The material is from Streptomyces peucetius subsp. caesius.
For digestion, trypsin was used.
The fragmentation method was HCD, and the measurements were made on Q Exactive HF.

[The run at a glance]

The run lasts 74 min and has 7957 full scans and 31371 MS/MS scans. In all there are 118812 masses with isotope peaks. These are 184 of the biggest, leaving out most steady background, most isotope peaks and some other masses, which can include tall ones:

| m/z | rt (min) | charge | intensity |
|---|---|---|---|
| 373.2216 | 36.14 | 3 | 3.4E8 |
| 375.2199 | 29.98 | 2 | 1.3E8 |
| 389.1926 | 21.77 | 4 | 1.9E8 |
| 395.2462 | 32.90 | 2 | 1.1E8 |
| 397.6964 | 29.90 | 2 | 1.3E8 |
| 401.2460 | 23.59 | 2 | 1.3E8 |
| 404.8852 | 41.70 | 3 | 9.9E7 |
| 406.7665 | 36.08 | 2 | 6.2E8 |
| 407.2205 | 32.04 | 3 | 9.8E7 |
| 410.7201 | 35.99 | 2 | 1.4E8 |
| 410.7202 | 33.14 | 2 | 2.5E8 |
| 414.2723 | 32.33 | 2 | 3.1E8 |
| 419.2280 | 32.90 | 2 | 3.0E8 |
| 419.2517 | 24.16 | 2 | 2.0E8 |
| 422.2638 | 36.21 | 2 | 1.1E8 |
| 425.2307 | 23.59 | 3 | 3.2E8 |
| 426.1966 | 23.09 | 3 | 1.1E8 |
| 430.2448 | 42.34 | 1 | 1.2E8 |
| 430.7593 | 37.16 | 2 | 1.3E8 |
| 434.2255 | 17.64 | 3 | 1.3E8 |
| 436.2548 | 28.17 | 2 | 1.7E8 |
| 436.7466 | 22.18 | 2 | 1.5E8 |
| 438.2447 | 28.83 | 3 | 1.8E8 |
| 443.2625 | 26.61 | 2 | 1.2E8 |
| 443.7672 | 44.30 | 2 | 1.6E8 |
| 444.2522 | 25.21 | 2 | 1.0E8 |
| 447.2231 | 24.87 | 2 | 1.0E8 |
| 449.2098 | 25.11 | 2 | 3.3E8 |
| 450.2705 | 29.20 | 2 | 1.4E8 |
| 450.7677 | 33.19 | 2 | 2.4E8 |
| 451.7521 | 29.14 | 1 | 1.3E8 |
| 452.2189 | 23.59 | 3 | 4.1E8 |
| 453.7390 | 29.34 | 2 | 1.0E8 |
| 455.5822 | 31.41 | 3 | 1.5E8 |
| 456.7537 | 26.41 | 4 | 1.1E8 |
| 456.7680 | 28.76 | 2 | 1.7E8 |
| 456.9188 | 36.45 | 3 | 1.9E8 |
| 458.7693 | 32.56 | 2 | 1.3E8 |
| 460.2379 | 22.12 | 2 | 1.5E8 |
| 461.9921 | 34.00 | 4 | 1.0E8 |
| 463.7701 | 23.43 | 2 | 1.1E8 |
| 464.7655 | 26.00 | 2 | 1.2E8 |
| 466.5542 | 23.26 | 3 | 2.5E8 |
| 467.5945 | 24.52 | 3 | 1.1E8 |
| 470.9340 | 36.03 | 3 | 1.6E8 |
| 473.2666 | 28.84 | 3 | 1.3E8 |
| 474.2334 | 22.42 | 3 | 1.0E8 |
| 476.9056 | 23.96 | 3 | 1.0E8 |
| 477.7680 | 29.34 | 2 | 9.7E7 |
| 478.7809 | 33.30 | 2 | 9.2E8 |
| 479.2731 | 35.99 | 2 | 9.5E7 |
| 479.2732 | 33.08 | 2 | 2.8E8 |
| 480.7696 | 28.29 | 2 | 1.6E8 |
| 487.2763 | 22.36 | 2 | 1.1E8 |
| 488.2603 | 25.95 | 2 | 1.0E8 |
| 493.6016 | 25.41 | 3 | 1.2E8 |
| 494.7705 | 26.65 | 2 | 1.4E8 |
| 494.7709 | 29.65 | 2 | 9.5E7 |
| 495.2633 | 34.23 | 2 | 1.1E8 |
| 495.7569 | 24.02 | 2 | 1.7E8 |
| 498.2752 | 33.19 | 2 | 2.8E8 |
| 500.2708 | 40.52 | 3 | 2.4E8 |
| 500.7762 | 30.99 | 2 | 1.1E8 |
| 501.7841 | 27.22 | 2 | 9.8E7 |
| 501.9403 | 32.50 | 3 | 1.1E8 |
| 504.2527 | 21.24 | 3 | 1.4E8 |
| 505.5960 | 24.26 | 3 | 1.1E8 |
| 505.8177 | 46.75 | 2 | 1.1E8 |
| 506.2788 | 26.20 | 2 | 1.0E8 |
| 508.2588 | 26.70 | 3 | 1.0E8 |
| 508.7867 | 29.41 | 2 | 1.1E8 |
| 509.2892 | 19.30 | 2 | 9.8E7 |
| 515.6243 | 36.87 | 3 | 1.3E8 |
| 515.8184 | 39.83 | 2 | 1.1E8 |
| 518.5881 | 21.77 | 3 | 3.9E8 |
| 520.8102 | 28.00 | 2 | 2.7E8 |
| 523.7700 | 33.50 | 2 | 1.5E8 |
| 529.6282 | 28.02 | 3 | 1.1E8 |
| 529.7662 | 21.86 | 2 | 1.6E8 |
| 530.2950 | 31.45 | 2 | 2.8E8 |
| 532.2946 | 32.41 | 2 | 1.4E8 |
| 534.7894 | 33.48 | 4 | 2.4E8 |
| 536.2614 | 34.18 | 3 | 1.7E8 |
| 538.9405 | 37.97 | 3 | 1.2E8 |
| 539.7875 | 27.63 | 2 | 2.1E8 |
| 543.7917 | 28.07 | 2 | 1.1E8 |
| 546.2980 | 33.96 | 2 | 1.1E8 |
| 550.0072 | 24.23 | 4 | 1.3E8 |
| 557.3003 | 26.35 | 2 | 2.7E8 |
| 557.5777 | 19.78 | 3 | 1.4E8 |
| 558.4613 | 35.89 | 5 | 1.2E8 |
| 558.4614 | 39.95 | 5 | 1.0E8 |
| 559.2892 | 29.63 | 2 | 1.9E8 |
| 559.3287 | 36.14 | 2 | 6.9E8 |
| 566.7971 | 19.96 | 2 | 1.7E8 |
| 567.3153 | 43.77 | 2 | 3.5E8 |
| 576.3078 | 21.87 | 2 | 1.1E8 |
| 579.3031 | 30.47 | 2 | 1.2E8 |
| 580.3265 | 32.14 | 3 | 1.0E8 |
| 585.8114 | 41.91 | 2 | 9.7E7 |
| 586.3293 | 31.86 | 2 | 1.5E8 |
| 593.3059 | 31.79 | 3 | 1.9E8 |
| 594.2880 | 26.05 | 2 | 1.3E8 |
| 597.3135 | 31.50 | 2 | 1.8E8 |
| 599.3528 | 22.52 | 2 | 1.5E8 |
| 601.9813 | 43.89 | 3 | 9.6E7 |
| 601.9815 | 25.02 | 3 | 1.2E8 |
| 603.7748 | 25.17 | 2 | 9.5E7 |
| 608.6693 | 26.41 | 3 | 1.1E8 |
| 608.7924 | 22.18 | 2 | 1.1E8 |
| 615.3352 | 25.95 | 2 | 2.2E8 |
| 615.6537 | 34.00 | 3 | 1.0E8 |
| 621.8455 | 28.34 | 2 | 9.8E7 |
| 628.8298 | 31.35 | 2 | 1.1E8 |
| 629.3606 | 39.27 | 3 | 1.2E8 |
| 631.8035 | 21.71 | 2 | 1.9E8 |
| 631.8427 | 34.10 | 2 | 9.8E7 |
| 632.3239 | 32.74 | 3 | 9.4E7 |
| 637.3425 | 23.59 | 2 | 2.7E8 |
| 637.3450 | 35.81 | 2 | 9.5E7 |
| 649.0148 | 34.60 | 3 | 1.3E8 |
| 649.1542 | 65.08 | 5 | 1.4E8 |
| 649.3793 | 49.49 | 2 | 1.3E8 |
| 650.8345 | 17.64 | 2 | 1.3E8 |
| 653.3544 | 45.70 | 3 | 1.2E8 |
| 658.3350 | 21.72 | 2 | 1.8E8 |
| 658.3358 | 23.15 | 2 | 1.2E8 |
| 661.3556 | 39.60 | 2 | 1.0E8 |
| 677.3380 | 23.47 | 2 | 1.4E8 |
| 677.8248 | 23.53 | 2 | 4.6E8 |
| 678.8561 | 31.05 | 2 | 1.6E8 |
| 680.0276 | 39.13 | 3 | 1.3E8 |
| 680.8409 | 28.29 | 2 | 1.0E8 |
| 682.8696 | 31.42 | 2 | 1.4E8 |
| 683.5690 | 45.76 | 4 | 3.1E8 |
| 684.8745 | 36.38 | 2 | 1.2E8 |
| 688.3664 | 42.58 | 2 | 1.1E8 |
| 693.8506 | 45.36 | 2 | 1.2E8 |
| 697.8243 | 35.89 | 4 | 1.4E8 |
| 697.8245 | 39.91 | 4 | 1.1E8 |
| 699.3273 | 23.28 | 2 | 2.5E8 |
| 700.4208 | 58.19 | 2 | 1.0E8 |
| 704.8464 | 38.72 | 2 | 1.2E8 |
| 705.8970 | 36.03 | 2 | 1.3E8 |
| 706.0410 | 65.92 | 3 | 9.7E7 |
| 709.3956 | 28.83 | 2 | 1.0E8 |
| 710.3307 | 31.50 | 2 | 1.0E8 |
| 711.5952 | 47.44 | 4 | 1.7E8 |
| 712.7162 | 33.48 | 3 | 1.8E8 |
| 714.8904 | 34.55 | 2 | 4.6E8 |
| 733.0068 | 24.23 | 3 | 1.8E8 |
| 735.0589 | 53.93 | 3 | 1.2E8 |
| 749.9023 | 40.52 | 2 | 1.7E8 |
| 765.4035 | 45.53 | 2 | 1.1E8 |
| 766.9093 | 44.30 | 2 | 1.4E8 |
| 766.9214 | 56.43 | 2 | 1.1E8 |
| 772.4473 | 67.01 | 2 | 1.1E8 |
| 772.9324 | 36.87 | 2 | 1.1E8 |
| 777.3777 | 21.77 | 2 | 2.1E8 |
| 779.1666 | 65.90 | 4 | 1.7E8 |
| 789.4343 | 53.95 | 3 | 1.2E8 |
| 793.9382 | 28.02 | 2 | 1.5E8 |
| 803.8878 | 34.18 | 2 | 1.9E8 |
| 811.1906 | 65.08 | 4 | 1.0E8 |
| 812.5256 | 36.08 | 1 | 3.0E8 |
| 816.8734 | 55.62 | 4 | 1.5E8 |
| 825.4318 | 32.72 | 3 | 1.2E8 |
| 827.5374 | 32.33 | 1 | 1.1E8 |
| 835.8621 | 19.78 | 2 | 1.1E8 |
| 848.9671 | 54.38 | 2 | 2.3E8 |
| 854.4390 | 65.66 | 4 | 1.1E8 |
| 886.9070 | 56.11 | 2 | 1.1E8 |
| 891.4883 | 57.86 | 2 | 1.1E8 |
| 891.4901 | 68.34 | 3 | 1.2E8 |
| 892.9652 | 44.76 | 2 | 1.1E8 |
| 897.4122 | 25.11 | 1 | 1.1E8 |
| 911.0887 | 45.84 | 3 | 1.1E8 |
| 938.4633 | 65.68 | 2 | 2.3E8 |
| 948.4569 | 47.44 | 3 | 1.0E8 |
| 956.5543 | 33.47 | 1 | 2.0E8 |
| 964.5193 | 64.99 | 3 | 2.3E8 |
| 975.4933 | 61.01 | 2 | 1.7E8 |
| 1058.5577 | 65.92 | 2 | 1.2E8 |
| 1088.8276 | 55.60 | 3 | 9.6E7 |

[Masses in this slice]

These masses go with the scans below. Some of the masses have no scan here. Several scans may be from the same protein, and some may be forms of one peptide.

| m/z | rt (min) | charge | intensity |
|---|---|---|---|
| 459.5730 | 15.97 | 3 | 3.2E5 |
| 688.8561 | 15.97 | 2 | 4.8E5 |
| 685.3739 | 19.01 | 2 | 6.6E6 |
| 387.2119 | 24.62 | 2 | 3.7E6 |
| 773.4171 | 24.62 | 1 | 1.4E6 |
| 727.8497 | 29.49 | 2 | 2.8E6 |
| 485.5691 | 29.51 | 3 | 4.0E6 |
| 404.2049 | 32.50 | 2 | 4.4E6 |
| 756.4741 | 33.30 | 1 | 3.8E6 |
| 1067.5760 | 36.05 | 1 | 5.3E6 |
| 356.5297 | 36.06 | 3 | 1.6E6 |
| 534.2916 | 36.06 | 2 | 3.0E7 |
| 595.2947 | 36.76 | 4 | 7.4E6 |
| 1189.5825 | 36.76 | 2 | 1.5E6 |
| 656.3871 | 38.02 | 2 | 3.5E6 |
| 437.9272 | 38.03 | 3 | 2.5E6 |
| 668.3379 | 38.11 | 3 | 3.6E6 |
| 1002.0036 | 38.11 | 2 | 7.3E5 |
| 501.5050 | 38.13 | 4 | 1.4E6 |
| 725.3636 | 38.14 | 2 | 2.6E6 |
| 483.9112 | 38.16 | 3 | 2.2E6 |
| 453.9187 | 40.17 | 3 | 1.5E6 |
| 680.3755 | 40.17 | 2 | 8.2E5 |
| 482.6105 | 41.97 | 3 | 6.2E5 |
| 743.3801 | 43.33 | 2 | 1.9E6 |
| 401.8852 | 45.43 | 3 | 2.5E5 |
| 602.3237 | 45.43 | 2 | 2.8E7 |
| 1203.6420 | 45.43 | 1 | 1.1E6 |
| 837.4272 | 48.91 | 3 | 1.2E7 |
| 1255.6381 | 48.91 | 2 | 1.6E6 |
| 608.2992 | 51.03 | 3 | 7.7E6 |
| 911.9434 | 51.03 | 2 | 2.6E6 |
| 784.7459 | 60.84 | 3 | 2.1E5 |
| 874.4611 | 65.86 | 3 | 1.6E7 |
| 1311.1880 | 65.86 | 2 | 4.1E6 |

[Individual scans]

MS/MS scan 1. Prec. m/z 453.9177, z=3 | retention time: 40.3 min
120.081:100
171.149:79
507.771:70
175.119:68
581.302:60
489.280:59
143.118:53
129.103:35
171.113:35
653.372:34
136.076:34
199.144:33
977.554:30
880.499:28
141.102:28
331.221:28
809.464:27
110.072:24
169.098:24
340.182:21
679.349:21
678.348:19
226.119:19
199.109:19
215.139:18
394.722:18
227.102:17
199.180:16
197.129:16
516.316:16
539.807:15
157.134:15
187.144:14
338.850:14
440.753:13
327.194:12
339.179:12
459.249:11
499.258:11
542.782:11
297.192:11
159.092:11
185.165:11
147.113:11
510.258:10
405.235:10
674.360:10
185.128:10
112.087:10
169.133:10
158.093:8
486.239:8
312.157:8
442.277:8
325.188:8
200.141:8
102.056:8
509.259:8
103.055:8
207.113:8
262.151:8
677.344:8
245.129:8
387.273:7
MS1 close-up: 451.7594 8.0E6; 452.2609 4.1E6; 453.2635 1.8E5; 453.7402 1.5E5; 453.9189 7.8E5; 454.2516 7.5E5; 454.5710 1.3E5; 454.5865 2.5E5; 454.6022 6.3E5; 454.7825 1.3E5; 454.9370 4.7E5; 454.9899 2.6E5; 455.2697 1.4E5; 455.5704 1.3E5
Identified fragments:
m/z 175.119: y1
m/z 331.221: y2
m/z 394.722: y6^2
m/z 459.249: y7^2
m/z 507.771: y8^2
m/z 338.850: y8^3
m/z 581.302: y9^2
m/z 199.144: b2
m/z 158.093: y1-17
m/z 499.258: y8-17^2
m/z 171.149: a2
m/z 102.056: Imm-E
m/z 112.087: Imm-R-17
m/z 120.081: Imm-F
Putative IDs:
1. VVFPELTQDRR - 90%
Likely co-fragmented peptide: VAITPAGVHELVR/3 at m/z 454.60, with b2 171.113, y3 387.273, y4 516.316, y5 653.372, y7 809.464, y8 880.499, y9 977.554

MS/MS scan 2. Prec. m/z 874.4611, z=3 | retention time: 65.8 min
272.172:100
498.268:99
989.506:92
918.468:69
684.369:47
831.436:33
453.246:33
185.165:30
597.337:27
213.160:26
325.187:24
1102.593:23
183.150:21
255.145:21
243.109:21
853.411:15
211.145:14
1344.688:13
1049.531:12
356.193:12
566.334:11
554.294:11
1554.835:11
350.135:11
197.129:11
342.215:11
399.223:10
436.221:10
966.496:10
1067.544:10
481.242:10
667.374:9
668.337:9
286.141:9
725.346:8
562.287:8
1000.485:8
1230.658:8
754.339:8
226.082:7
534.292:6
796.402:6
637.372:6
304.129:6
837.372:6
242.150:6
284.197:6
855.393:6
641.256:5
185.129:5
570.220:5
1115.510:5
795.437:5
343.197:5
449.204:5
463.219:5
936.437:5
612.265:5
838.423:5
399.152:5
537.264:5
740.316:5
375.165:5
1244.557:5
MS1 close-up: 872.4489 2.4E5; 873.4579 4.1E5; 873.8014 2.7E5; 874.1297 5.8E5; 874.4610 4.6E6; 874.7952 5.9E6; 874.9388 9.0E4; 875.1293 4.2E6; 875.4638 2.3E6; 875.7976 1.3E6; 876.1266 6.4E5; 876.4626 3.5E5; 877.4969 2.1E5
Identified fragments:
m/z 272.172: y2
m/z 498.268: y4
m/z 597.337: y5
m/z 684.369: y6
m/z 831.436: y7
m/z 918.468: y8
m/z 989.506: y9
m/z 1102.593: y10
m/z 1230.658: y11
m/z 1344.688: y12
m/z 1554.835: y14
m/z 213.160: b2
m/z 284.197: b3
m/z 399.223: b4
m/z 562.287: b5
m/z 725.346: b6
m/z 853.411: b8
m/z 966.496: b9
m/z 1067.544: b10
m/z 255.145: y2-17
m/z 481.242: y4-17
m/z 1049.531: b10-18
m/z 185.165: a2
m/z 534.292: a5
m/z 183.150: internal-PI-28
m/z 185.129: internal-AL
m/z 197.129: internal-VP
m/z 211.145: internal-PI
m/z 242.150: internal-QL
m/z 243.109: internal-NQ
m/z 286.141: internal-VAD
m/z 325.187: internal-PIN
m/z 343.197: internal-GALT
m/z 350.135: internal-ADY
m/z 356.193: internal-INQ
m/z 449.204: internal-VADY
m/z 453.246: internal-PINQ
m/z 566.334: internal-PINQL
m/z 637.372: internal-PINQLA
Putative IDs:
1. IVADYYGALTPINQLASFSVPEPR - 99%

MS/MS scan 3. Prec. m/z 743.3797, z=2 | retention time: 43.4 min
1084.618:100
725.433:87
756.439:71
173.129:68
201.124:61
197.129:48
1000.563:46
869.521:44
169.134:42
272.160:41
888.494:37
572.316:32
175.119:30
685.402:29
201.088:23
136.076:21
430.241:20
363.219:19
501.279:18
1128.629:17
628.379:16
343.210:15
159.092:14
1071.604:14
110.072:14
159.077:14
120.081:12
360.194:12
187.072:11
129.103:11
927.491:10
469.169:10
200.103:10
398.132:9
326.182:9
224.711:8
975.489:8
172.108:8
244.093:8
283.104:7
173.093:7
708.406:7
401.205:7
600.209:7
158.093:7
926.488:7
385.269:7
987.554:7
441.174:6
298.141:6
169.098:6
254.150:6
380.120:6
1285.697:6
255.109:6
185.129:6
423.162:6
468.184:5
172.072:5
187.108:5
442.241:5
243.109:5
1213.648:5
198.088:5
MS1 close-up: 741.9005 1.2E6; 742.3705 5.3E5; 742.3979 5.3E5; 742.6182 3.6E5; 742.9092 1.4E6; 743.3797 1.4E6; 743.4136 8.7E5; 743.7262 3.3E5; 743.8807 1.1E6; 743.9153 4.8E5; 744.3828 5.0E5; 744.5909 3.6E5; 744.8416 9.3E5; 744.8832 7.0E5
Identified fragments:
m/z 175.119: y1
m/z 343.210: y3
m/z 430.241: y4
m/z 501.279: y5
m/z 572.316: y6
m/z 685.402: y7
m/z 756.439: y8
m/z 869.521: y9
m/z 1000.563: y10
m/z 1071.604: y11
m/z 1128.629: y12
m/z 187.072: b2
m/z 244.093: b3
m/z 158.093: y1-17
m/z 326.182: y3-17
m/z 398.132: b5-17
m/z 468.184: b6-18
m/z 469.169: b6-17
m/z 600.209: b7-17
m/z 159.077: a2
m/z 243.109: internal-AGN
Putative IDs:
1. DAGNGAMIALAASPAR - 99%
Likely co-fragmented peptide: SIAEPVYPPGVTVR/2 at m/z 742.91, with b2 201.124, b3 272.160, b4 401.205, y6 628.379, y7 725.433, y8 888.494, y10 1084.618

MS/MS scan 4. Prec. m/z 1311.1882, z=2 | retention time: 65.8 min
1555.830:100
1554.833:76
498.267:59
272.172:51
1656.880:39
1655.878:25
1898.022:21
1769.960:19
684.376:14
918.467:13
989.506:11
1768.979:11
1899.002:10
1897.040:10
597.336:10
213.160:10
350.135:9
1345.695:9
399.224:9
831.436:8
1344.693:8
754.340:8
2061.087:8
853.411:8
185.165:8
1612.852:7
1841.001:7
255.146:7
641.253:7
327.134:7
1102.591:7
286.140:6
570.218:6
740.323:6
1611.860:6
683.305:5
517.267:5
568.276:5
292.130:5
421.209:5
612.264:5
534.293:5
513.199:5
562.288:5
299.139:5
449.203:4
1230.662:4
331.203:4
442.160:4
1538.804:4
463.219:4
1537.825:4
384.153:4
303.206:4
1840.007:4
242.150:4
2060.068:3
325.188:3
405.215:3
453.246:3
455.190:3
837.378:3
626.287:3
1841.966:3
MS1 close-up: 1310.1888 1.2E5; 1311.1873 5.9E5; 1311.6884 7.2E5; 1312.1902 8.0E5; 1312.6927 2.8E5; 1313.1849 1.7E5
The same neutral mass as scan 2, at another charge and at about the same time. Recurring here: scan 2's y4, y5, y7, y8, y9, y10, y12 and y14.
Identified fragments:
m/z 272.172: y2
m/z 498.267: y4
m/z 597.336: y5
m/z 831.436: y7
m/z 918.467: y8
m/z 989.506: y9
m/z 1102.591: y10
m/z 1344.693: y12
m/z 1554.833: y14
m/z 1655.878: y15
m/z 1840.007: y17
m/z 2060.068: y19
m/z 213.160: b2
m/z 399.224: b4
m/z 562.288: b5
m/z 853.411: b8
m/z 255.146: y2-17
m/z 185.165: a2
m/z 534.293: a5
m/z 242.150: internal-QL
m/z 286.140: internal-VAD
m/z 292.130: internal-YGA
m/z 299.139: internal-YY-28
m/z 325.188: internal-PIN
m/z 327.134: internal-YY
m/z 350.135: internal-ADY
m/z 384.153: internal-YYG
m/z 405.215: internal-YGAL
m/z 421.209: internal-SFSV
m/z 442.160: internal-DYY
m/z 449.203: internal-VADY
m/z 453.246: internal-PINQ
m/z 455.190: internal-YYGA
m/z 513.199: internal-ADYY
m/z 1345.695: y12 isotope
m/z 1555.830: y14 isotope
m/z 1656.880: y15 isotope
m/z 1841.001: y17 isotope
m/z 2061.087: y19 isotope
Putative IDs:
1. IVADYYGALTPINQLASFSVPEPR - 99%

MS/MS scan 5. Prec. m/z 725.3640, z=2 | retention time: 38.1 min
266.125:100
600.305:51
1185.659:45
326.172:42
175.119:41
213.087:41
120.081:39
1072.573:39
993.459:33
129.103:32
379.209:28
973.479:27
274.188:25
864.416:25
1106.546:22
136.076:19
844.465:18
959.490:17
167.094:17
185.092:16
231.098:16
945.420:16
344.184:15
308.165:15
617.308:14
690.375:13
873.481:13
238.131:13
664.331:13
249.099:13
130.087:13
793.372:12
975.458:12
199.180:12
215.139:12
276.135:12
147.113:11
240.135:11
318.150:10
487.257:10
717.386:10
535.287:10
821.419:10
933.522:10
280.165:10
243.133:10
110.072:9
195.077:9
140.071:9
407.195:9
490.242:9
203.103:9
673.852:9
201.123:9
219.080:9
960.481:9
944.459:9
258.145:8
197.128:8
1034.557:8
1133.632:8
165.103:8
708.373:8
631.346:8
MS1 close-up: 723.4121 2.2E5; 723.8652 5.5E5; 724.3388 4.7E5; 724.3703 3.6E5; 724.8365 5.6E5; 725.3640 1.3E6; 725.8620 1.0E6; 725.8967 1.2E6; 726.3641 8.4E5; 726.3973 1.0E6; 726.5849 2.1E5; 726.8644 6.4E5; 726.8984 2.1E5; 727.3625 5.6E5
Identified fragments:
m/z 147.113: y1
m/z 407.195: y3
m/z 535.287: y4
m/z 664.331: y5
m/z 793.372: y6
m/z 864.416: y7
m/z 993.459: y8
m/z 1106.546: y9
m/z 231.098: b2
m/z 344.184: b3
m/z 129.103: y1-18
m/z 130.087: y1-17
m/z 258.145: y2-18
m/z 975.458: y8-18
m/z 213.087: b2-18
m/z 326.172: b3-18
m/z 203.103: a2
Putative IDs:
1. ETLLEAEEKMEK - 99%

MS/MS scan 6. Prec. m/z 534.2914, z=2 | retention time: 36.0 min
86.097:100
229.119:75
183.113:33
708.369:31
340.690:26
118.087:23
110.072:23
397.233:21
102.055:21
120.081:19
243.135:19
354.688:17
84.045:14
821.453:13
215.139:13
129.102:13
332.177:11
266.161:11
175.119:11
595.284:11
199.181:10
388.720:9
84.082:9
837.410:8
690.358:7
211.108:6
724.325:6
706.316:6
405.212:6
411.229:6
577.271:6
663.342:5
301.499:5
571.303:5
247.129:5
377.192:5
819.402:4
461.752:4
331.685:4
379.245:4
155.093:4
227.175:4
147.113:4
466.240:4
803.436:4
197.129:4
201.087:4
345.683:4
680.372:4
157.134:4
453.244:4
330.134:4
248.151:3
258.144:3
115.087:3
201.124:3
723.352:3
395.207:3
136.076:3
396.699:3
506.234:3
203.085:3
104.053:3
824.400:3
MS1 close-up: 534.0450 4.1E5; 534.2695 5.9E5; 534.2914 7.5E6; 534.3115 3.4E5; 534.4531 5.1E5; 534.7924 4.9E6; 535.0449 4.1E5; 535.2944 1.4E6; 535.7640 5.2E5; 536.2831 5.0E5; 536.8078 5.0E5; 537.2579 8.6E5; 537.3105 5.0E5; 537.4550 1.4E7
Identified fragments:
m/z 118.087: y1
m/z 247.129: y2
m/z 266.161: b2
m/z 395.207: b3
m/z 466.240: b4
m/z 595.284: b5
m/z 708.369: b6
m/z 354.688: b6^2
m/z 821.453: b7
m/z 411.229: b7^2
m/z 229.119: y2-18
m/z 248.151: b2-18
m/z 377.192: b3-18
m/z 577.271: b5-18
m/z 690.358: b6-18
m/z 345.683: b6-18^2
m/z 803.436: b7-18
m/z 680.372: a6
m/z 199.181: internal-LL-28
m/z 201.087: internal-EA
m/z 215.139: internal-EL-28
m/z 227.175: internal-LL
m/z 243.135: internal-EL
m/z 258.144: internal-KE
m/z 84.045: Imm-E-18
m/z 84.082: Imm-K-17
m/z 86.097: Imm-L/I
m/z 102.055: Imm-E
m/z 110.072: Imm-H
Putative IDs:
1. HKEAELLEV - 99%

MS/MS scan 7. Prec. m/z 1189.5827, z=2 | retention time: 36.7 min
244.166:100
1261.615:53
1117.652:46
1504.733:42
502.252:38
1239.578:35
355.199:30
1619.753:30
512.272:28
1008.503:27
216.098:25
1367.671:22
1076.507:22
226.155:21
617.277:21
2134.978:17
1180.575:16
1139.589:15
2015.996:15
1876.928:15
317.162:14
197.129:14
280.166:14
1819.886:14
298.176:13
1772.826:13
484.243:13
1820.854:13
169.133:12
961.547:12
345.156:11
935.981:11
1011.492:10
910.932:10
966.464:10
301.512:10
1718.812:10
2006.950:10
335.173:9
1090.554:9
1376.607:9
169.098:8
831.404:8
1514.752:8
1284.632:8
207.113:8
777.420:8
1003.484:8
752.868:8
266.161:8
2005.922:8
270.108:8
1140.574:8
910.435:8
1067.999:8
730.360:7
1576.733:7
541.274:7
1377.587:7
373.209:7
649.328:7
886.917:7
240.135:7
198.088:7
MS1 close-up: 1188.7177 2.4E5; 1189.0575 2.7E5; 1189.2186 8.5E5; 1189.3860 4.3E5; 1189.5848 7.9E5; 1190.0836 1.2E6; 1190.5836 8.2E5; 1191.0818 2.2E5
Identified fragments:
m/z 244.166: y2
m/z 373.209: y3
m/z 502.252: y4
m/z 617.277: y5
m/z 730.360: y6
m/z 831.404: y7
m/z 1076.507: y10
m/z 1239.578: y11
m/z 1367.671: y12
m/z 1504.733: y13
m/z 752.868: y13^2
m/z 1619.753: y14
m/z 1718.812: y15
m/z 1819.886: y16
m/z 910.435: y16^2
m/z 2015.996: y18
m/z 1008.503: y18^2
m/z 216.098: b3
m/z 1011.492: b10
m/z 1139.589: b11
m/z 1876.928: b18
m/z 2005.922: b19
m/z 1003.484: b19^2
m/z 2134.978: b20
m/z 1067.999: b20^2
m/z 226.155: y2-18
m/z 355.199: y3-18
m/z 484.243: y4-18
m/z 198.088: b3-18
m/z 345.156: b4-18
m/z 541.274: b6-18
m/z 1284.632: b12-18
m/z 1180.575: prec-18^2
m/z 169.133: internal-PV-28
m/z 197.129: internal-PV
m/z 266.161: internal-HK
m/z 280.166: internal-PVT-18
m/z 298.176: internal-PVT
m/z 512.272: internal-PVTVD
m/z 649.328: internal-PVTVDH
m/z 910.932: y16^2 isotope
Putative IDs:
1. GASFPVTVDHKYGSTTIDEEPK - 99%

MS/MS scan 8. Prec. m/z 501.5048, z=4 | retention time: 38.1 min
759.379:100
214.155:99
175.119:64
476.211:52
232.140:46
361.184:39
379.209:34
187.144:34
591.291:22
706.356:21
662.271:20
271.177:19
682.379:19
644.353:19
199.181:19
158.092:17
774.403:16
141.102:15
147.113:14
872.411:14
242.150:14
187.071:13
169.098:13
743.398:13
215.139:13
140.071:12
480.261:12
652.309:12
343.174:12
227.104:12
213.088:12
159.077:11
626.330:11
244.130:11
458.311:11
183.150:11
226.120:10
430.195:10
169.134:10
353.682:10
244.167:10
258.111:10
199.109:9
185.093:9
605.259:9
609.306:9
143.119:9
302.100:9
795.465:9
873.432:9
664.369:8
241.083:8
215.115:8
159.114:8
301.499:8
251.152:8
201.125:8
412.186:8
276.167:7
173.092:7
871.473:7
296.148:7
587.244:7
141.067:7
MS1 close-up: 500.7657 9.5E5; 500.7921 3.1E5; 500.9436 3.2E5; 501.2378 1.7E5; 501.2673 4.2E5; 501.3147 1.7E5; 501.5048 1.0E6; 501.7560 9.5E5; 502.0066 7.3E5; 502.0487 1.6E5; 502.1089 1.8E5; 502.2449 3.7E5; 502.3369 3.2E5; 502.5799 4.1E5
Identified fragments:
m/z 175.119: y1
m/z 232.140: y2
m/z 361.184: y3
m/z 476.211: y4
m/z 605.259: y5
m/z 662.271: y6
m/z 652.309: y12^2
m/z 591.291: b16^3
m/z 158.092: y1-17
m/z 215.115: y2-17
m/z 343.174: y3-18
m/z 587.244: y5-18
m/z 213.088: b2-18
m/z 682.379: b6-18
m/z 795.465: b7-18
m/z 302.100: internal-DGE
m/z 430.195: internal-KDGE
Putative IDs:
1. ETIDKLIKDGEVGEDEGR - 90%

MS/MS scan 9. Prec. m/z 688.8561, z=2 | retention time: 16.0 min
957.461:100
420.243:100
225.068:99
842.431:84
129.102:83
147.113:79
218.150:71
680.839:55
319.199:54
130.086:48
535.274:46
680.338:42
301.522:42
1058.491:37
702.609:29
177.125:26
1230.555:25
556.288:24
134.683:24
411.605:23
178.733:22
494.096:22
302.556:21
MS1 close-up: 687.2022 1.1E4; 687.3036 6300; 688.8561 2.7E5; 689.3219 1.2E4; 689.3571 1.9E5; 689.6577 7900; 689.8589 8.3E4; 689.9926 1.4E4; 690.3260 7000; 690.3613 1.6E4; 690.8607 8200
Identified fragments:
m/z 147.113: y1
m/z 218.150: y2
m/z 319.199: y3
m/z 420.243: y4
m/z 535.274: y5
m/z 842.431: b7
m/z 957.461: b8
m/z 1058.491: b9
m/z 129.102: y1-18
m/z 130.086: y1-17
m/z 680.338: prec-17^2
m/z 680.839: prec-17^2 isotope
Putative IDs:
1. RAEKELDDTTAK - 90%

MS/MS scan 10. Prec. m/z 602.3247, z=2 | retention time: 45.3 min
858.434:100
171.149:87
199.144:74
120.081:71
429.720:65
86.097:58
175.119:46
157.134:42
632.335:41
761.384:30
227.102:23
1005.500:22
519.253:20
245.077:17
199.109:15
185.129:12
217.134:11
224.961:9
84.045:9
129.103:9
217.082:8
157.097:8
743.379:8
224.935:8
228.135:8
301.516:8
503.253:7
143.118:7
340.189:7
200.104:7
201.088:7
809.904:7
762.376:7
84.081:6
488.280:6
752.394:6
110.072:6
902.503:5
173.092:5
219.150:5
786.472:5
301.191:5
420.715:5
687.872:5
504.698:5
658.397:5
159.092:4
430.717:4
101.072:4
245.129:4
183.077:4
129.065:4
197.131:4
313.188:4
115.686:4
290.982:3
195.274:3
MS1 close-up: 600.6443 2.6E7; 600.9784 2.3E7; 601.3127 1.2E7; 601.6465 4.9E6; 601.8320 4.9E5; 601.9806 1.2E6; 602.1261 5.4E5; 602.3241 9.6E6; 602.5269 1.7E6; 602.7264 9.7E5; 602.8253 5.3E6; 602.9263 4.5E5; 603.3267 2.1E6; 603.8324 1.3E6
Relative to scan 1, the neutral mass is about 156.10 Da lighter. Shared peaks include that scan's b2 and y1. Shifted by that mass, divided by the ion's charge: scan 1's y8^2 to 429.720 (y7^2 here), y9^2 to 503.253 (y8^2 here).
Identified fragments:
m/z 175.119: y1
m/z 519.253: y4
m/z 632.335: y5
m/z 761.384: y6
m/z 858.434: y7
m/z 429.720: y7^2
m/z 1005.500: y8
m/z 503.253: y8^2
m/z 199.144: b2
m/z 420.715: y7-18^2
m/z 171.149: a2
m/z 199.109: internal-PE-28
m/z 217.134: internal-FP-28
m/z 227.102: internal-PE
m/z 245.129: internal-FP
m/z 340.189: internal-PEL
m/z 84.045: Imm-E-18
m/z 86.097: Imm-L/I
m/z 101.072: Imm-Q
m/z 120.081: Imm-F
Putative IDs:
1. VVFPELTQDR - 99%

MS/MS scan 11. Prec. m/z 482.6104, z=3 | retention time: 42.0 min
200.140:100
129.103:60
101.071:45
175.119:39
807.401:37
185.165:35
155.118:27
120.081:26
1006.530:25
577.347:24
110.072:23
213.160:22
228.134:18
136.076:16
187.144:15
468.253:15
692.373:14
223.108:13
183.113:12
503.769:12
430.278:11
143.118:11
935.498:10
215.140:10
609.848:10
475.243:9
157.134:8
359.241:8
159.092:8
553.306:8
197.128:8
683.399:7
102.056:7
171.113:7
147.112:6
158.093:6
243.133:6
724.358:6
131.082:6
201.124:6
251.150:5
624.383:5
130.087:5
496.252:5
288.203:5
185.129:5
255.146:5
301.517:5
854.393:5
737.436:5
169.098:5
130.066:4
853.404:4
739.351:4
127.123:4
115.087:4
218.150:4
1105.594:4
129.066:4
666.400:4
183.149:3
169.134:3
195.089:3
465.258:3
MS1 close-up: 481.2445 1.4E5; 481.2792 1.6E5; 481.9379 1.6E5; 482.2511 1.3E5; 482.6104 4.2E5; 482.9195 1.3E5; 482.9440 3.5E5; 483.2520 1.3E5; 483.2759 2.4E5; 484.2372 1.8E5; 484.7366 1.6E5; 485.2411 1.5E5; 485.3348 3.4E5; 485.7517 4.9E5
Identified fragments:
m/z 175.119: y1
m/z 288.203: y2
m/z 359.241: y3
m/z 430.278: y4
m/z 577.347: y5
m/z 692.373: y6
m/z 807.401: y7
m/z 935.498: y8
m/z 468.253: y8^2
m/z 1006.530: y9
m/z 503.769: y9^2
m/z 1105.594: y10
m/z 553.306: y10^2
m/z 609.848: y11^2
m/z 129.066: b1
m/z 228.134: b2
m/z 158.093: y1-17
m/z 101.071: a1
m/z 200.140: a2
m/z 143.118: internal-VA-28
m/z 157.134: internal-AI-28
m/z 171.113: internal-VA
m/z 185.129: internal-AI
m/z 185.165: internal-VL-28
m/z 213.160: internal-VL
m/z 120.081: Imm-F
Putative IDs:
1. [Carbamidomethyl]-AVLVAKDDFAAIR - 80%
2. something unlisted - 20%

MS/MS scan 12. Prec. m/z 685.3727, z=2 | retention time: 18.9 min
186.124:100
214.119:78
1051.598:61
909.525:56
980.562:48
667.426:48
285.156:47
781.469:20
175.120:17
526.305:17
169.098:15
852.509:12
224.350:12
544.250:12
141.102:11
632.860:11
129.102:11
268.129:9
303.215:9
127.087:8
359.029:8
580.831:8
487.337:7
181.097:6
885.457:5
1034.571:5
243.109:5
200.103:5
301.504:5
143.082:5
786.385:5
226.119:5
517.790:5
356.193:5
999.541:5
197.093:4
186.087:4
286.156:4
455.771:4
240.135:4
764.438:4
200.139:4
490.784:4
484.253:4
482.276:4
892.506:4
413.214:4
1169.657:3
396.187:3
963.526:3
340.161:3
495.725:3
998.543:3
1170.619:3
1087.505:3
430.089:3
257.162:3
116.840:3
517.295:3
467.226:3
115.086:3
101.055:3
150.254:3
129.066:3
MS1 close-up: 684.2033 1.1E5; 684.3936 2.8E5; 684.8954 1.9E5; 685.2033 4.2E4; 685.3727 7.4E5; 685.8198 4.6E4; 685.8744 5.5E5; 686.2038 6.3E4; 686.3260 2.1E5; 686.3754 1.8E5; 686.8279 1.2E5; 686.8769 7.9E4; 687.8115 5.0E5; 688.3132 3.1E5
Identified fragments: no assignments
Putative IDs: none found

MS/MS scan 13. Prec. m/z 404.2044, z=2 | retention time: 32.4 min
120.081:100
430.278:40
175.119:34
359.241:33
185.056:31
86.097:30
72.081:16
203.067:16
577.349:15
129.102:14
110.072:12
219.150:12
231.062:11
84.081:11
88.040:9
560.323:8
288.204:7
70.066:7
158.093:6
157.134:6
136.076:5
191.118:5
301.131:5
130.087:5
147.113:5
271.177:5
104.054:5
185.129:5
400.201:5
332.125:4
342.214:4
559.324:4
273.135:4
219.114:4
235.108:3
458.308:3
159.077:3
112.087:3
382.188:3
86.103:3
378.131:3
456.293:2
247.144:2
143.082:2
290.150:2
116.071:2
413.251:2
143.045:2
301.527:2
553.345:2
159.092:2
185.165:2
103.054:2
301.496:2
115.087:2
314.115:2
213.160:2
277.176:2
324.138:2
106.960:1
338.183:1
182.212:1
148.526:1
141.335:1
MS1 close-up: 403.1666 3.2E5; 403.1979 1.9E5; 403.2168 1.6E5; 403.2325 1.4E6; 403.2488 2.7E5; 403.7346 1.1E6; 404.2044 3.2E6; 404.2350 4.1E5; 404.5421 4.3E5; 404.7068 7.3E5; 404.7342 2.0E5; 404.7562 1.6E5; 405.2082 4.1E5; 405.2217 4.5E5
Identified fragments:
m/z 175.119: y1
m/z 288.204: y2
m/z 359.241: y3
m/z 430.278: y4
m/z 577.349: y5
m/z 231.062: b2
m/z 378.131: b3
m/z 158.093: y1-17
m/z 271.177: y2-17
m/z 342.214: y3-17
m/z 413.251: y4-17
m/z 560.323: y5-17
m/z 88.040: a1
m/z 203.067: a2
m/z 115.087: internal-AA-28
m/z 143.082: internal-AA
m/z 157.134: internal-AI-28
m/z 185.129: internal-AI
m/z 191.118: internal-FA-28
m/z 219.114: internal-FA
m/z 290.150: internal-FAA
m/z 86.097: Imm-L/I
m/z 112.087: Imm-R-17
m/z 120.081: Imm-F
Putative IDs:
1. DDFAAIR - 99%

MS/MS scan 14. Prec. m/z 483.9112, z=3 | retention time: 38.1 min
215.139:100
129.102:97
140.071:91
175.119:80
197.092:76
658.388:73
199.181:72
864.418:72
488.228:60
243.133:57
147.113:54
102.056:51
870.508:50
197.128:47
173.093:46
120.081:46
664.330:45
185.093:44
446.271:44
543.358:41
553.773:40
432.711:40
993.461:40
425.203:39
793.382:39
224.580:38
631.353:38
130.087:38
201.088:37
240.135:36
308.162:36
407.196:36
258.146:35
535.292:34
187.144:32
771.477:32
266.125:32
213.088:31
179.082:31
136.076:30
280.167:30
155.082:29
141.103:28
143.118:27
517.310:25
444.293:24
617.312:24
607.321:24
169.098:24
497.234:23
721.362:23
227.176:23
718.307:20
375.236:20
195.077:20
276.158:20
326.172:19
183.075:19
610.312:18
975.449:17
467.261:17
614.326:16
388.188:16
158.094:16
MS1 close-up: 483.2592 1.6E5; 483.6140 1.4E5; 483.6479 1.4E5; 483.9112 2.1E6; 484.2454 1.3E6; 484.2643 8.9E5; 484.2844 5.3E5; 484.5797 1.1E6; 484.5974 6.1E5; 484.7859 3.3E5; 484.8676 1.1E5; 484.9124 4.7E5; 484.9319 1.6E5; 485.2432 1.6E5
Same neutral mass as scan 5, in a different charge state and at about the same time. Recurring here: scan 5's y1, y3, y4, y5, y6, y7 and y8.
Identified fragments:
m/z 147.113: y1
m/z 276.158: y2
m/z 407.196: y3
m/z 535.292: y4
m/z 664.330: y5
m/z 793.382: y6
m/z 864.418: y7
m/z 432.711: y7^2
m/z 993.461: y8
m/z 497.234: y8^2
m/z 553.773: y9^2
m/z 610.312: y10^2
m/z 129.102: y1-18
m/z 130.087: y1-17
m/z 258.146: y2-18
m/z 388.188: y6-18^2
m/z 975.449: y8-18
m/z 488.228: y8-18^2
m/z 213.088: b2-18
m/z 326.172: b3-18
m/z 102.056: a1
Putative IDs:
1. ETLLEAEEKMEK - 99%

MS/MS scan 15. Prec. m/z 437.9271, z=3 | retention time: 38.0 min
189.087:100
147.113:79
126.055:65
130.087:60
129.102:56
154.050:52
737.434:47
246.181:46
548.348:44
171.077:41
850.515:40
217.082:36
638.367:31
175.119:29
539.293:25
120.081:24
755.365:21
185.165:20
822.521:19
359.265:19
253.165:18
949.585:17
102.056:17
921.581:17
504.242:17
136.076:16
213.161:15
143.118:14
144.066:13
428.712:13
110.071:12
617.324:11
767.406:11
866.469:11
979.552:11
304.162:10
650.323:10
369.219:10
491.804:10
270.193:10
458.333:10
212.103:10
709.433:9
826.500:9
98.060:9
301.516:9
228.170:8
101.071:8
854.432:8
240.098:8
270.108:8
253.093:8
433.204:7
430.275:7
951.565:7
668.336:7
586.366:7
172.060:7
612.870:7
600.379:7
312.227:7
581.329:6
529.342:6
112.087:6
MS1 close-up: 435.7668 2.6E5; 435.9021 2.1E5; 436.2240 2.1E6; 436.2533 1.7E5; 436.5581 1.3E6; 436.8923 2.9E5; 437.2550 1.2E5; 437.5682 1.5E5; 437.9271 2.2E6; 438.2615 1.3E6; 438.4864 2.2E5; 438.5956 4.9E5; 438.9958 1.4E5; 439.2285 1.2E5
Identified fragments:
m/z 147.113: y1
m/z 246.181: y2
m/z 359.265: y3
m/z 458.333: y4
m/z 826.500: y8
m/z 491.804: y9^2
m/z 548.348: y10^2
m/z 612.870: y11^2
m/z 217.082: b2
m/z 755.365: b7
m/z 854.432: b8
m/z 129.102: y1-18
m/z 130.087: y1-17
m/z 228.170: y2-18
m/z 189.087: a2
m/z 270.108: internal-PGD
m/z 312.227: internal-VVL
m/z 581.329: internal-PGDVVL
m/z 102.056: Imm-E
m/z 112.087: Imm-R-17
Putative IDs:
1. SELRPGDVVLVK - 99%

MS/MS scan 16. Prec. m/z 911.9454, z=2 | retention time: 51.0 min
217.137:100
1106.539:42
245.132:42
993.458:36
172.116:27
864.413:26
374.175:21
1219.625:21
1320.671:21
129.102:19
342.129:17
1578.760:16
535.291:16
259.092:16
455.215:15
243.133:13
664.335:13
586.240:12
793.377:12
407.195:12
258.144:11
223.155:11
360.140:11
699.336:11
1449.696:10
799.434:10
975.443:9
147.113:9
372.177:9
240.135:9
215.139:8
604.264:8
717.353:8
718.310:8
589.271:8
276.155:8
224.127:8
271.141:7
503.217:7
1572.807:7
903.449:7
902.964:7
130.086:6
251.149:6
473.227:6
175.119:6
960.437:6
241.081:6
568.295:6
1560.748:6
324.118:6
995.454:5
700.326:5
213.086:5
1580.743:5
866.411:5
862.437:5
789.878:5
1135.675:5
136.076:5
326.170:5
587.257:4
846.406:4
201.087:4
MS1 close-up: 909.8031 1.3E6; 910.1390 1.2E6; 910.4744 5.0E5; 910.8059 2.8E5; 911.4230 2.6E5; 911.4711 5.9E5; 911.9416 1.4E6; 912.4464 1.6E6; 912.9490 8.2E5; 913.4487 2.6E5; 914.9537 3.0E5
Relative to scan 5, this peptide measures about 373.16 Da heavier. Shared peaks include that scan's y1, y3, y4, y5, y6, y7, y8 and y9. Moved by the same mass: that scan's b2 to 604.264 (b5 here), b3 to 717.353 (b6 here).
Identified fragments:
m/z 147.113: y1
m/z 276.155: y2
m/z 407.195: y3
m/z 535.291: y4
m/z 664.335: y5
m/z 793.377: y6
m/z 864.413: y7
m/z 993.458: y8
m/z 1106.539: y9
m/z 1219.625: y10
m/z 1320.671: y11
m/z 1578.760: y13
m/z 789.878: y13^2
m/z 245.132: b2
m/z 374.175: b3
m/z 503.217: b4
m/z 604.264: b5
m/z 717.353: b6
m/z 129.102: y1-18
m/z 130.086: y1-17
m/z 258.144: y2-18
m/z 846.406: y7-18
m/z 975.443: y8-18
m/z 1560.748: y13-18
m/z 699.336: b6-18
m/z 217.137: a2
m/z 201.087: internal-EA
m/z 215.139: internal-TL
m/z 241.081: internal-EE-18
m/z 243.133: internal-IE
m/z 259.092: internal-EE
m/z 342.129: internal-EET-18
m/z 360.140: internal-EET
m/z 372.177: internal-IEE
m/z 473.227: internal-IEET
Putative IDs:
1. MIEETLLEAEEKMEK - 99%

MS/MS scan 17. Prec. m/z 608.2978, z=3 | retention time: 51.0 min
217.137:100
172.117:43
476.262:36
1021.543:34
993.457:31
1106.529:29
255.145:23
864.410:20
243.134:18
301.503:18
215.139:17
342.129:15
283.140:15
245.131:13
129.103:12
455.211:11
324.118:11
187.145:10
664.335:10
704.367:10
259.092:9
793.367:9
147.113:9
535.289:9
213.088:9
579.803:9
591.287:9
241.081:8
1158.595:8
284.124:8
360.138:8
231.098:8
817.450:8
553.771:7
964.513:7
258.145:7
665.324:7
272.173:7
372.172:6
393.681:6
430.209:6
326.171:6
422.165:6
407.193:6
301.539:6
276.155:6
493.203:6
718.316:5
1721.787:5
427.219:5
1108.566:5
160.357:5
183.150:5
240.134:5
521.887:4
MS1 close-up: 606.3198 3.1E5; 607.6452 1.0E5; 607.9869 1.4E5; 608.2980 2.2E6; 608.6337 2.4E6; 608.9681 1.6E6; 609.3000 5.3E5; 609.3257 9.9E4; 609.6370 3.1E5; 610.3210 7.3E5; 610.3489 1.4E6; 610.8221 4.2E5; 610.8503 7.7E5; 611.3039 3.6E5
The same neutral mass as scan 16, in a different charge state and at about the same time. Shared peaks include that scan's y2, y3, y4, y5, y6, y7, y8 and y9.
Identified fragments:
m/z 147.113: y1
m/z 276.155: y2
m/z 407.193: y3
m/z 535.289: y4
m/z 664.335: y5
m/z 793.367: y6
m/z 864.410: y7
m/z 993.457: y8
m/z 1106.529: y9
m/z 553.771: y9^2
m/z 245.131: b2
m/z 129.103: y1-18
m/z 258.145: y2-18
m/z 217.137: a2
m/z 342.129: internal-EET-18
m/z 360.138: internal-EET
m/z 372.172: internal-IEE
Putative IDs:
1. MIEETLLEAEEKMEK - 99%

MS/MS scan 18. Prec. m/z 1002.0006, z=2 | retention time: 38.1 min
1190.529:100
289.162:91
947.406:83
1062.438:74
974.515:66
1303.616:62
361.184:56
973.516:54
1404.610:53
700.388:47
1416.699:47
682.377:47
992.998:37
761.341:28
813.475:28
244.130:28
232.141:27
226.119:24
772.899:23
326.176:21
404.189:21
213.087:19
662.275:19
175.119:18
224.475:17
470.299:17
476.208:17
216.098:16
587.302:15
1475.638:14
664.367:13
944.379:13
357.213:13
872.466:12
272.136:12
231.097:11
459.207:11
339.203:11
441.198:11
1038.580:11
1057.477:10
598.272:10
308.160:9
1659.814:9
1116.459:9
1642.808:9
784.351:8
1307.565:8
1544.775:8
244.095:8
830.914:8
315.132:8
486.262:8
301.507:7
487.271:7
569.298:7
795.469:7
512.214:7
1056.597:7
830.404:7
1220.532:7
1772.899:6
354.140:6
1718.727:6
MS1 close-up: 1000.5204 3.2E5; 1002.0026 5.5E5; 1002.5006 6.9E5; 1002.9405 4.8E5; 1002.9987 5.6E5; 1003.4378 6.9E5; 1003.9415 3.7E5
Same neutral mass as scan 8, in a different charge state and at about the same time. The peaks in common include that scan's y1, y2, y3, y4 and y6.
Identified fragments:
m/z 175.119: y1
m/z 232.141: y2
m/z 361.184: y3
m/z 476.208: y4
m/z 662.275: y6
m/z 761.341: y7
m/z 947.406: y9
m/z 1062.438: y10
m/z 1190.529: y11
m/z 1303.616: y12
m/z 1416.699: y13
m/z 1544.775: y14
m/z 772.899: y14^2
m/z 1659.814: y15
m/z 830.404: y15^2
m/z 1772.899: y16
m/z 231.097: b2
m/z 459.207: b4
m/z 587.302: b5
m/z 700.388: b6
m/z 813.475: b7
m/z 1056.597: b9
m/z 1642.808: b15
m/z 213.087: b2-18
m/z 326.176: b3-18
m/z 441.198: b4-18
m/z 569.298: b5-18
m/z 682.377: b6-18
m/z 795.469: b7-18
m/z 1038.580: b9-18
m/z 992.998: prec-18^2
m/z 244.130: internal-DK
m/z 357.213: internal-IDK
m/z 470.299: internal-IDKL
m/z 830.914: y15^2 isotope
Putative IDs:
1. ETIDKLIKDGEVGEDEGR - 99%

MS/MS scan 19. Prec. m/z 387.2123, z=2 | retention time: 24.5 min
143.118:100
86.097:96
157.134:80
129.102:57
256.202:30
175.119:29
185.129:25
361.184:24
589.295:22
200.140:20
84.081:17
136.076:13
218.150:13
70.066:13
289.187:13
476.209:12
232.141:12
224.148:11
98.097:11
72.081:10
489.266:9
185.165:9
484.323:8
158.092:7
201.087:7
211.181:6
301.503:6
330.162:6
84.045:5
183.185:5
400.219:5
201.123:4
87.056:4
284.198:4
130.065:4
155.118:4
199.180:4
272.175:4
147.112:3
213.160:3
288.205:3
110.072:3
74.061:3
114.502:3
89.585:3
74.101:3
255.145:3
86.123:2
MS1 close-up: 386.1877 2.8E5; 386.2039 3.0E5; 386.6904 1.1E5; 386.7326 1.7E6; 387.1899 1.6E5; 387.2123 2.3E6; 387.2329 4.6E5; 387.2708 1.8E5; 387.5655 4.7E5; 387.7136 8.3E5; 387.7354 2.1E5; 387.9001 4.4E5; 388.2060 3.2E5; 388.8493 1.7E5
Identified fragments:
m/z 175.119: y1
m/z 232.141: y2
m/z 361.184: y3
m/z 476.209: y4
m/z 589.295: y5
m/z 185.129: b2
m/z 158.092: y1-17
m/z 157.134: a2
m/z 84.045: Imm-E-18
m/z 86.097: Imm-L/I
Putative IDs:
1. AILDEGR - 95%

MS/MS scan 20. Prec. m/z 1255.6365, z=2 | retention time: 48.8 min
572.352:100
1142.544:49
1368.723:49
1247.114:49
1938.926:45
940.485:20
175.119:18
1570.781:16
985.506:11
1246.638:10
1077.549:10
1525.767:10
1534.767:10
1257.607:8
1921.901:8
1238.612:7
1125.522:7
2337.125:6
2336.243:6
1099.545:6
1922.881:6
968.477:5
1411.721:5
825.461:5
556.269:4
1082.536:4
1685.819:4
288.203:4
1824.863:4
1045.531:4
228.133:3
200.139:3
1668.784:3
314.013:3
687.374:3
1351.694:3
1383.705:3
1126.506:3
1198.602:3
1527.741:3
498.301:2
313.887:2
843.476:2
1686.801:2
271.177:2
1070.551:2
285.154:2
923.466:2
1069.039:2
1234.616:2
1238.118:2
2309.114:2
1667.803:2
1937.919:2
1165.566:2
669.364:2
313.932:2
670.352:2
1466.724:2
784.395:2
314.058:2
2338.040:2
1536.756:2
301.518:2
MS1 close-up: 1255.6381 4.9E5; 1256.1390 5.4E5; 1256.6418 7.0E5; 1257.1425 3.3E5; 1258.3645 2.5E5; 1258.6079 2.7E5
Identified fragments:
m/z 175.119: y1
m/z 288.203: y2
m/z 572.352: y5
m/z 687.374: y6
m/z 985.506: y9
m/z 1099.545: y10
m/z 1198.602: y11
m/z 1368.723: y13
m/z 1570.781: y15
m/z 1685.819: y16
m/z 1077.549: y20^2
m/z 228.133: b2
m/z 556.269: b5
m/z 669.364: b6
m/z 825.461: b7
m/z 940.485: b8
m/z 1142.544: b10
m/z 1411.721: b13
m/z 1525.767: b14
m/z 1938.926: b18
m/z 271.177: y2-17
m/z 498.301: y4-17
m/z 670.352: y6-17
m/z 784.395: y7-17
m/z 968.477: y9-17
m/z 1082.536: y10-17
m/z 1351.694: y13-17
m/z 1466.724: y14-17
m/z 1667.803: y16-18
m/z 1668.784: y16-17
m/z 1824.863: y17-17
m/z 1069.039: y20-17^2
m/z 923.466: b8-17
m/z 1125.522: b10-17
m/z 1238.612: b11-17
m/z 1921.901: b18-17
m/z 200.139: a2
m/z 1246.638: prec-18^2
m/z 1247.114: prec-17^2
m/z 285.154: internal-GNI
Putative IDs:
1. NIEQAIRDSDLGVNPSNDGNIIR - 99%

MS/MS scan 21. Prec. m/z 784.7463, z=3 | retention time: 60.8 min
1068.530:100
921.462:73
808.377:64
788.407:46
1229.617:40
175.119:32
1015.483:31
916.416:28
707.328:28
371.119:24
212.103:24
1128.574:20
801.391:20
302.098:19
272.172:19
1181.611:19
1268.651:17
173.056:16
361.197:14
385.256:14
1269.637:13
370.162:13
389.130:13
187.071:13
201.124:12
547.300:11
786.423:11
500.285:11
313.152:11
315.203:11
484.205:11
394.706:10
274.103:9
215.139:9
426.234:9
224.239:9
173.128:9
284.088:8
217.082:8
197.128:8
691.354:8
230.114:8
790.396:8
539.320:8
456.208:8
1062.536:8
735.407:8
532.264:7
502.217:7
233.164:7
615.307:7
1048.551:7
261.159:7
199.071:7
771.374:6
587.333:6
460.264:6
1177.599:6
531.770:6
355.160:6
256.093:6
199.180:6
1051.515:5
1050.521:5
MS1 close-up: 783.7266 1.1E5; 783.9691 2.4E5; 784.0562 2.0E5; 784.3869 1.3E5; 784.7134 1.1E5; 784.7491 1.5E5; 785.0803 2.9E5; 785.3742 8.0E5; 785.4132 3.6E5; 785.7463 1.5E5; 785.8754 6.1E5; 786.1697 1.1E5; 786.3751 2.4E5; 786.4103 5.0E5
Identified fragments:
m/z 175.119: y1
m/z 691.354: y5
m/z 788.407: y6
m/z 394.706: y6^2
m/z 1048.551: y8
m/z 1177.599: y9
m/z 1062.536: b8
m/z 531.770: b8^2
m/z 771.374: y6-17
Putative IDs:
1. QRLPFYQEIEFLPPQQYR - 90%
Likely co-fragmented peptide: DGESLFLTC[Carbamidomethyl]SVWR/2 at m/z 785.38, with b2 173.056, b3 302.098, y2 361.197, b4 389.130, y3 460.264, b5 502.217, y4 547.300, y5 707.328, y6 808.377, y7 921.462, y8 1068.530, y9 1181.611, y10 1268.651

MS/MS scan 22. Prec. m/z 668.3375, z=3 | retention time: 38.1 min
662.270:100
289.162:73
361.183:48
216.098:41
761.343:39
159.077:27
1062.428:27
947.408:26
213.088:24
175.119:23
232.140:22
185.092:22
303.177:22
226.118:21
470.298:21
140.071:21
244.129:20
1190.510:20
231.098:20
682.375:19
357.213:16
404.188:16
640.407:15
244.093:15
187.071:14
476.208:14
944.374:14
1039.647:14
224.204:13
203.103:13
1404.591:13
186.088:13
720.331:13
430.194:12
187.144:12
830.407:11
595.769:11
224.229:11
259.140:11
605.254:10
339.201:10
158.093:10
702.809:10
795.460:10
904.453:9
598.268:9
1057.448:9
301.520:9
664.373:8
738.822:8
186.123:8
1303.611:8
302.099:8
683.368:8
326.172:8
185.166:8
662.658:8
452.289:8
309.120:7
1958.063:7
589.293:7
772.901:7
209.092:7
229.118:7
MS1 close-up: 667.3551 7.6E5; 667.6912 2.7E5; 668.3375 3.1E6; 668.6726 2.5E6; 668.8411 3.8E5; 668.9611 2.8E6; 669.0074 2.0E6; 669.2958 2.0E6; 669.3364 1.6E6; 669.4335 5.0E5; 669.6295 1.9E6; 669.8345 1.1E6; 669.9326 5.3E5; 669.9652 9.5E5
The same neutral mass as scan 8, in a different charge state and at about the same time. Shared peaks include scan 8's y1, y2, y3, y4, y5 and y6.
Identified fragments:
m/z 175.119: y1
m/z 232.140: y2
m/z 361.183: y3
m/z 476.208: y4
m/z 605.254: y5
m/z 662.270: y6
m/z 761.343: y7
m/z 947.408: y9
m/z 1062.428: y10
m/z 595.769: y11^2
m/z 1303.611: y12
m/z 772.901: y14^2
m/z 830.407: y15^2
m/z 231.098: b2
m/z 158.093: y1-17
m/z 213.088: b2-18
m/z 326.172: b3-18
m/z 682.375: b6-18
m/z 683.368: b6-17
m/z 795.460: b7-18
m/z 203.103: a2
m/z 662.658: prec-17^3
m/z 159.077: internal-GE-28
m/z 187.071: internal-GE
m/z 229.118: internal-ID
m/z 244.129: internal-DK
m/z 302.099: internal-DGE
m/z 357.213: internal-IDK
m/z 430.194: internal-KDGE
m/z 470.298: internal-IDKL
Putative IDs:
1. ETIDKLIKDGEVGEDEGR - 99%

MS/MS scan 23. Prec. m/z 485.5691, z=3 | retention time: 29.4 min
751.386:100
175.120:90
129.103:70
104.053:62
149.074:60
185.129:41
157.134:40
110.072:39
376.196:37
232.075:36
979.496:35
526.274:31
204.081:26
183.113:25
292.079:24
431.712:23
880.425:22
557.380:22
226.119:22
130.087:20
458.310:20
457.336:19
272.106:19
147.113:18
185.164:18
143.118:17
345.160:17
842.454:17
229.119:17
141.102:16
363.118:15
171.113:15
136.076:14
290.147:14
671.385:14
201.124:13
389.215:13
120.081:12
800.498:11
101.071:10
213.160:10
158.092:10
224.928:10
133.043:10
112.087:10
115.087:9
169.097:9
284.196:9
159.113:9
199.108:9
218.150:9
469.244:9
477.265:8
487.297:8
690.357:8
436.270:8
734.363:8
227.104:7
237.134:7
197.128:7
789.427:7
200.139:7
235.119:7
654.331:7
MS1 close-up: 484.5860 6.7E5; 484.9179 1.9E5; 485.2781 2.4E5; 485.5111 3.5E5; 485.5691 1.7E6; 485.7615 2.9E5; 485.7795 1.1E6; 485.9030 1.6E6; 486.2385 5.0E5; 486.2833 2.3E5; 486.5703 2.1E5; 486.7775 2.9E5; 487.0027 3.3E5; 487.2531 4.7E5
Identified fragments:
m/z 175.120: y1
m/z 290.147: y2
m/z 389.215: y3
m/z 526.274: y4
m/z 654.331: y5
m/z 751.386: y6
m/z 376.196: y6^2
m/z 880.425: y7
m/z 979.496: y8
m/z 292.079: b2
m/z 363.118: b3
m/z 158.092: y1-17
m/z 734.363: y6-17
m/z 431.712: y7-18^2
m/z 284.196: internal-AIV
m/z 345.160: internal-C[Carbamidomethyl]AI
m/z 101.071: Imm-Q
m/z 104.053: Imm-M
m/z 110.072: Imm-H
m/z 112.087: Imm-R-17
m/z 133.043: Imm-C(cam)
Putative IDs:
1. MC[Carbamidomethyl]AIVEPQHVDR - 99%

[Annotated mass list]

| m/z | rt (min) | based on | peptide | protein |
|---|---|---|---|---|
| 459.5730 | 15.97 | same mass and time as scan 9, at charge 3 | RAEKELDDTTAK | frr |
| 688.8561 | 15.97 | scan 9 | RAEKELDDTTAK | frr |
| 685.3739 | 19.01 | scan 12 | no label | - |
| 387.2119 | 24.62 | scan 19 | AILDEGR | - |
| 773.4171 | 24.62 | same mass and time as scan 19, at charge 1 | AILDEGR | - |
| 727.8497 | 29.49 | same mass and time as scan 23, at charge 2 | MC[Carbamidomethyl]AIVEPQHVDR | - |
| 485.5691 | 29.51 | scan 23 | MC[Carbamidomethyl]AIVEPQHVDR | - |
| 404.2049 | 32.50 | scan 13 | DDFAAIR | frr |
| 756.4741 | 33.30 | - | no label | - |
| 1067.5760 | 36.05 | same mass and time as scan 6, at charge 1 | HKEAELLEV | frr |
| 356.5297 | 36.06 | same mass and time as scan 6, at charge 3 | HKEAELLEV | frr |
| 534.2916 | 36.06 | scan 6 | HKEAELLEV | frr |
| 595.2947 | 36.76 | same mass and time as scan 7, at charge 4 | GASFPVTVDHKYGSTTIDEEPK | - |
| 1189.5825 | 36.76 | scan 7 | GASFPVTVDHKYGSTTIDEEPK | - |
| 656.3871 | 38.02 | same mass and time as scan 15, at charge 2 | SELRPGDVVLVK | - |
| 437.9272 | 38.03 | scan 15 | SELRPGDVVLVK | - |
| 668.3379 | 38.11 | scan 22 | ETIDKLIKDGEVGEDEGR | frr |
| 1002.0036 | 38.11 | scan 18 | ETIDKLIKDGEVGEDEGR | frr |
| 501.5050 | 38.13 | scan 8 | ETIDKLIKDGEVGEDEGR | frr |
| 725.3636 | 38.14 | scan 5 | ETLLEAEEKMEK | frr |
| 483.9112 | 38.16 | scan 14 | ETLLEAEEKMEK | frr |
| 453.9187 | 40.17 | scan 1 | VVFPELTQDRR | frr |
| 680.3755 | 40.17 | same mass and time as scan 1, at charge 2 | VVFPELTQDRR | frr |
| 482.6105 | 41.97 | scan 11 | [Carbamidomethyl]-AVLVAKDDFAAIR (uncertain) | frr, if the peptide is right |
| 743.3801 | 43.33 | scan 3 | DAGNGAMIALAASPAR | - |
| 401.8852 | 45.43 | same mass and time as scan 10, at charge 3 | VVFPELTQDR | frr |
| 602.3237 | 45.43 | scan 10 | VVFPELTQDR | frr |
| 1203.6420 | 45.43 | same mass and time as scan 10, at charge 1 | VVFPELTQDR | frr |
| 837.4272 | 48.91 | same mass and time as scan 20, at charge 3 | NIEQAIRDSDLGVNPSNDGNIIR | frr |
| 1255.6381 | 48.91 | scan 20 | NIEQAIRDSDLGVNPSNDGNIIR | frr |
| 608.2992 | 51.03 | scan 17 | MIEETLLEAEEKMEK | frr |
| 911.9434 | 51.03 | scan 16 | MIEETLLEAEEKMEK | frr |
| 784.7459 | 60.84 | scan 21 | QRLPFYQEIEFLPPQQYR | - |
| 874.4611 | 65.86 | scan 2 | IVADYYGALTPINQLASFSVPEPR | frr |
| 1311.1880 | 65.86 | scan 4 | IVADYYGALTPINQLASFSVPEPR | frr |

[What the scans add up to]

- Scans 1, 2, 4, 5, 6, 8, 9, 10, 13, 14, 16, 17, 18, 20 and 22: 10 peptides of Ribosome-recycling factor (frr, A0ABY6IET0). These scans cover residues 1-15, 22-28, 40-63, 77-110, 137-166 and 177-185 of its 185 residues. Scan 11 may belong here too.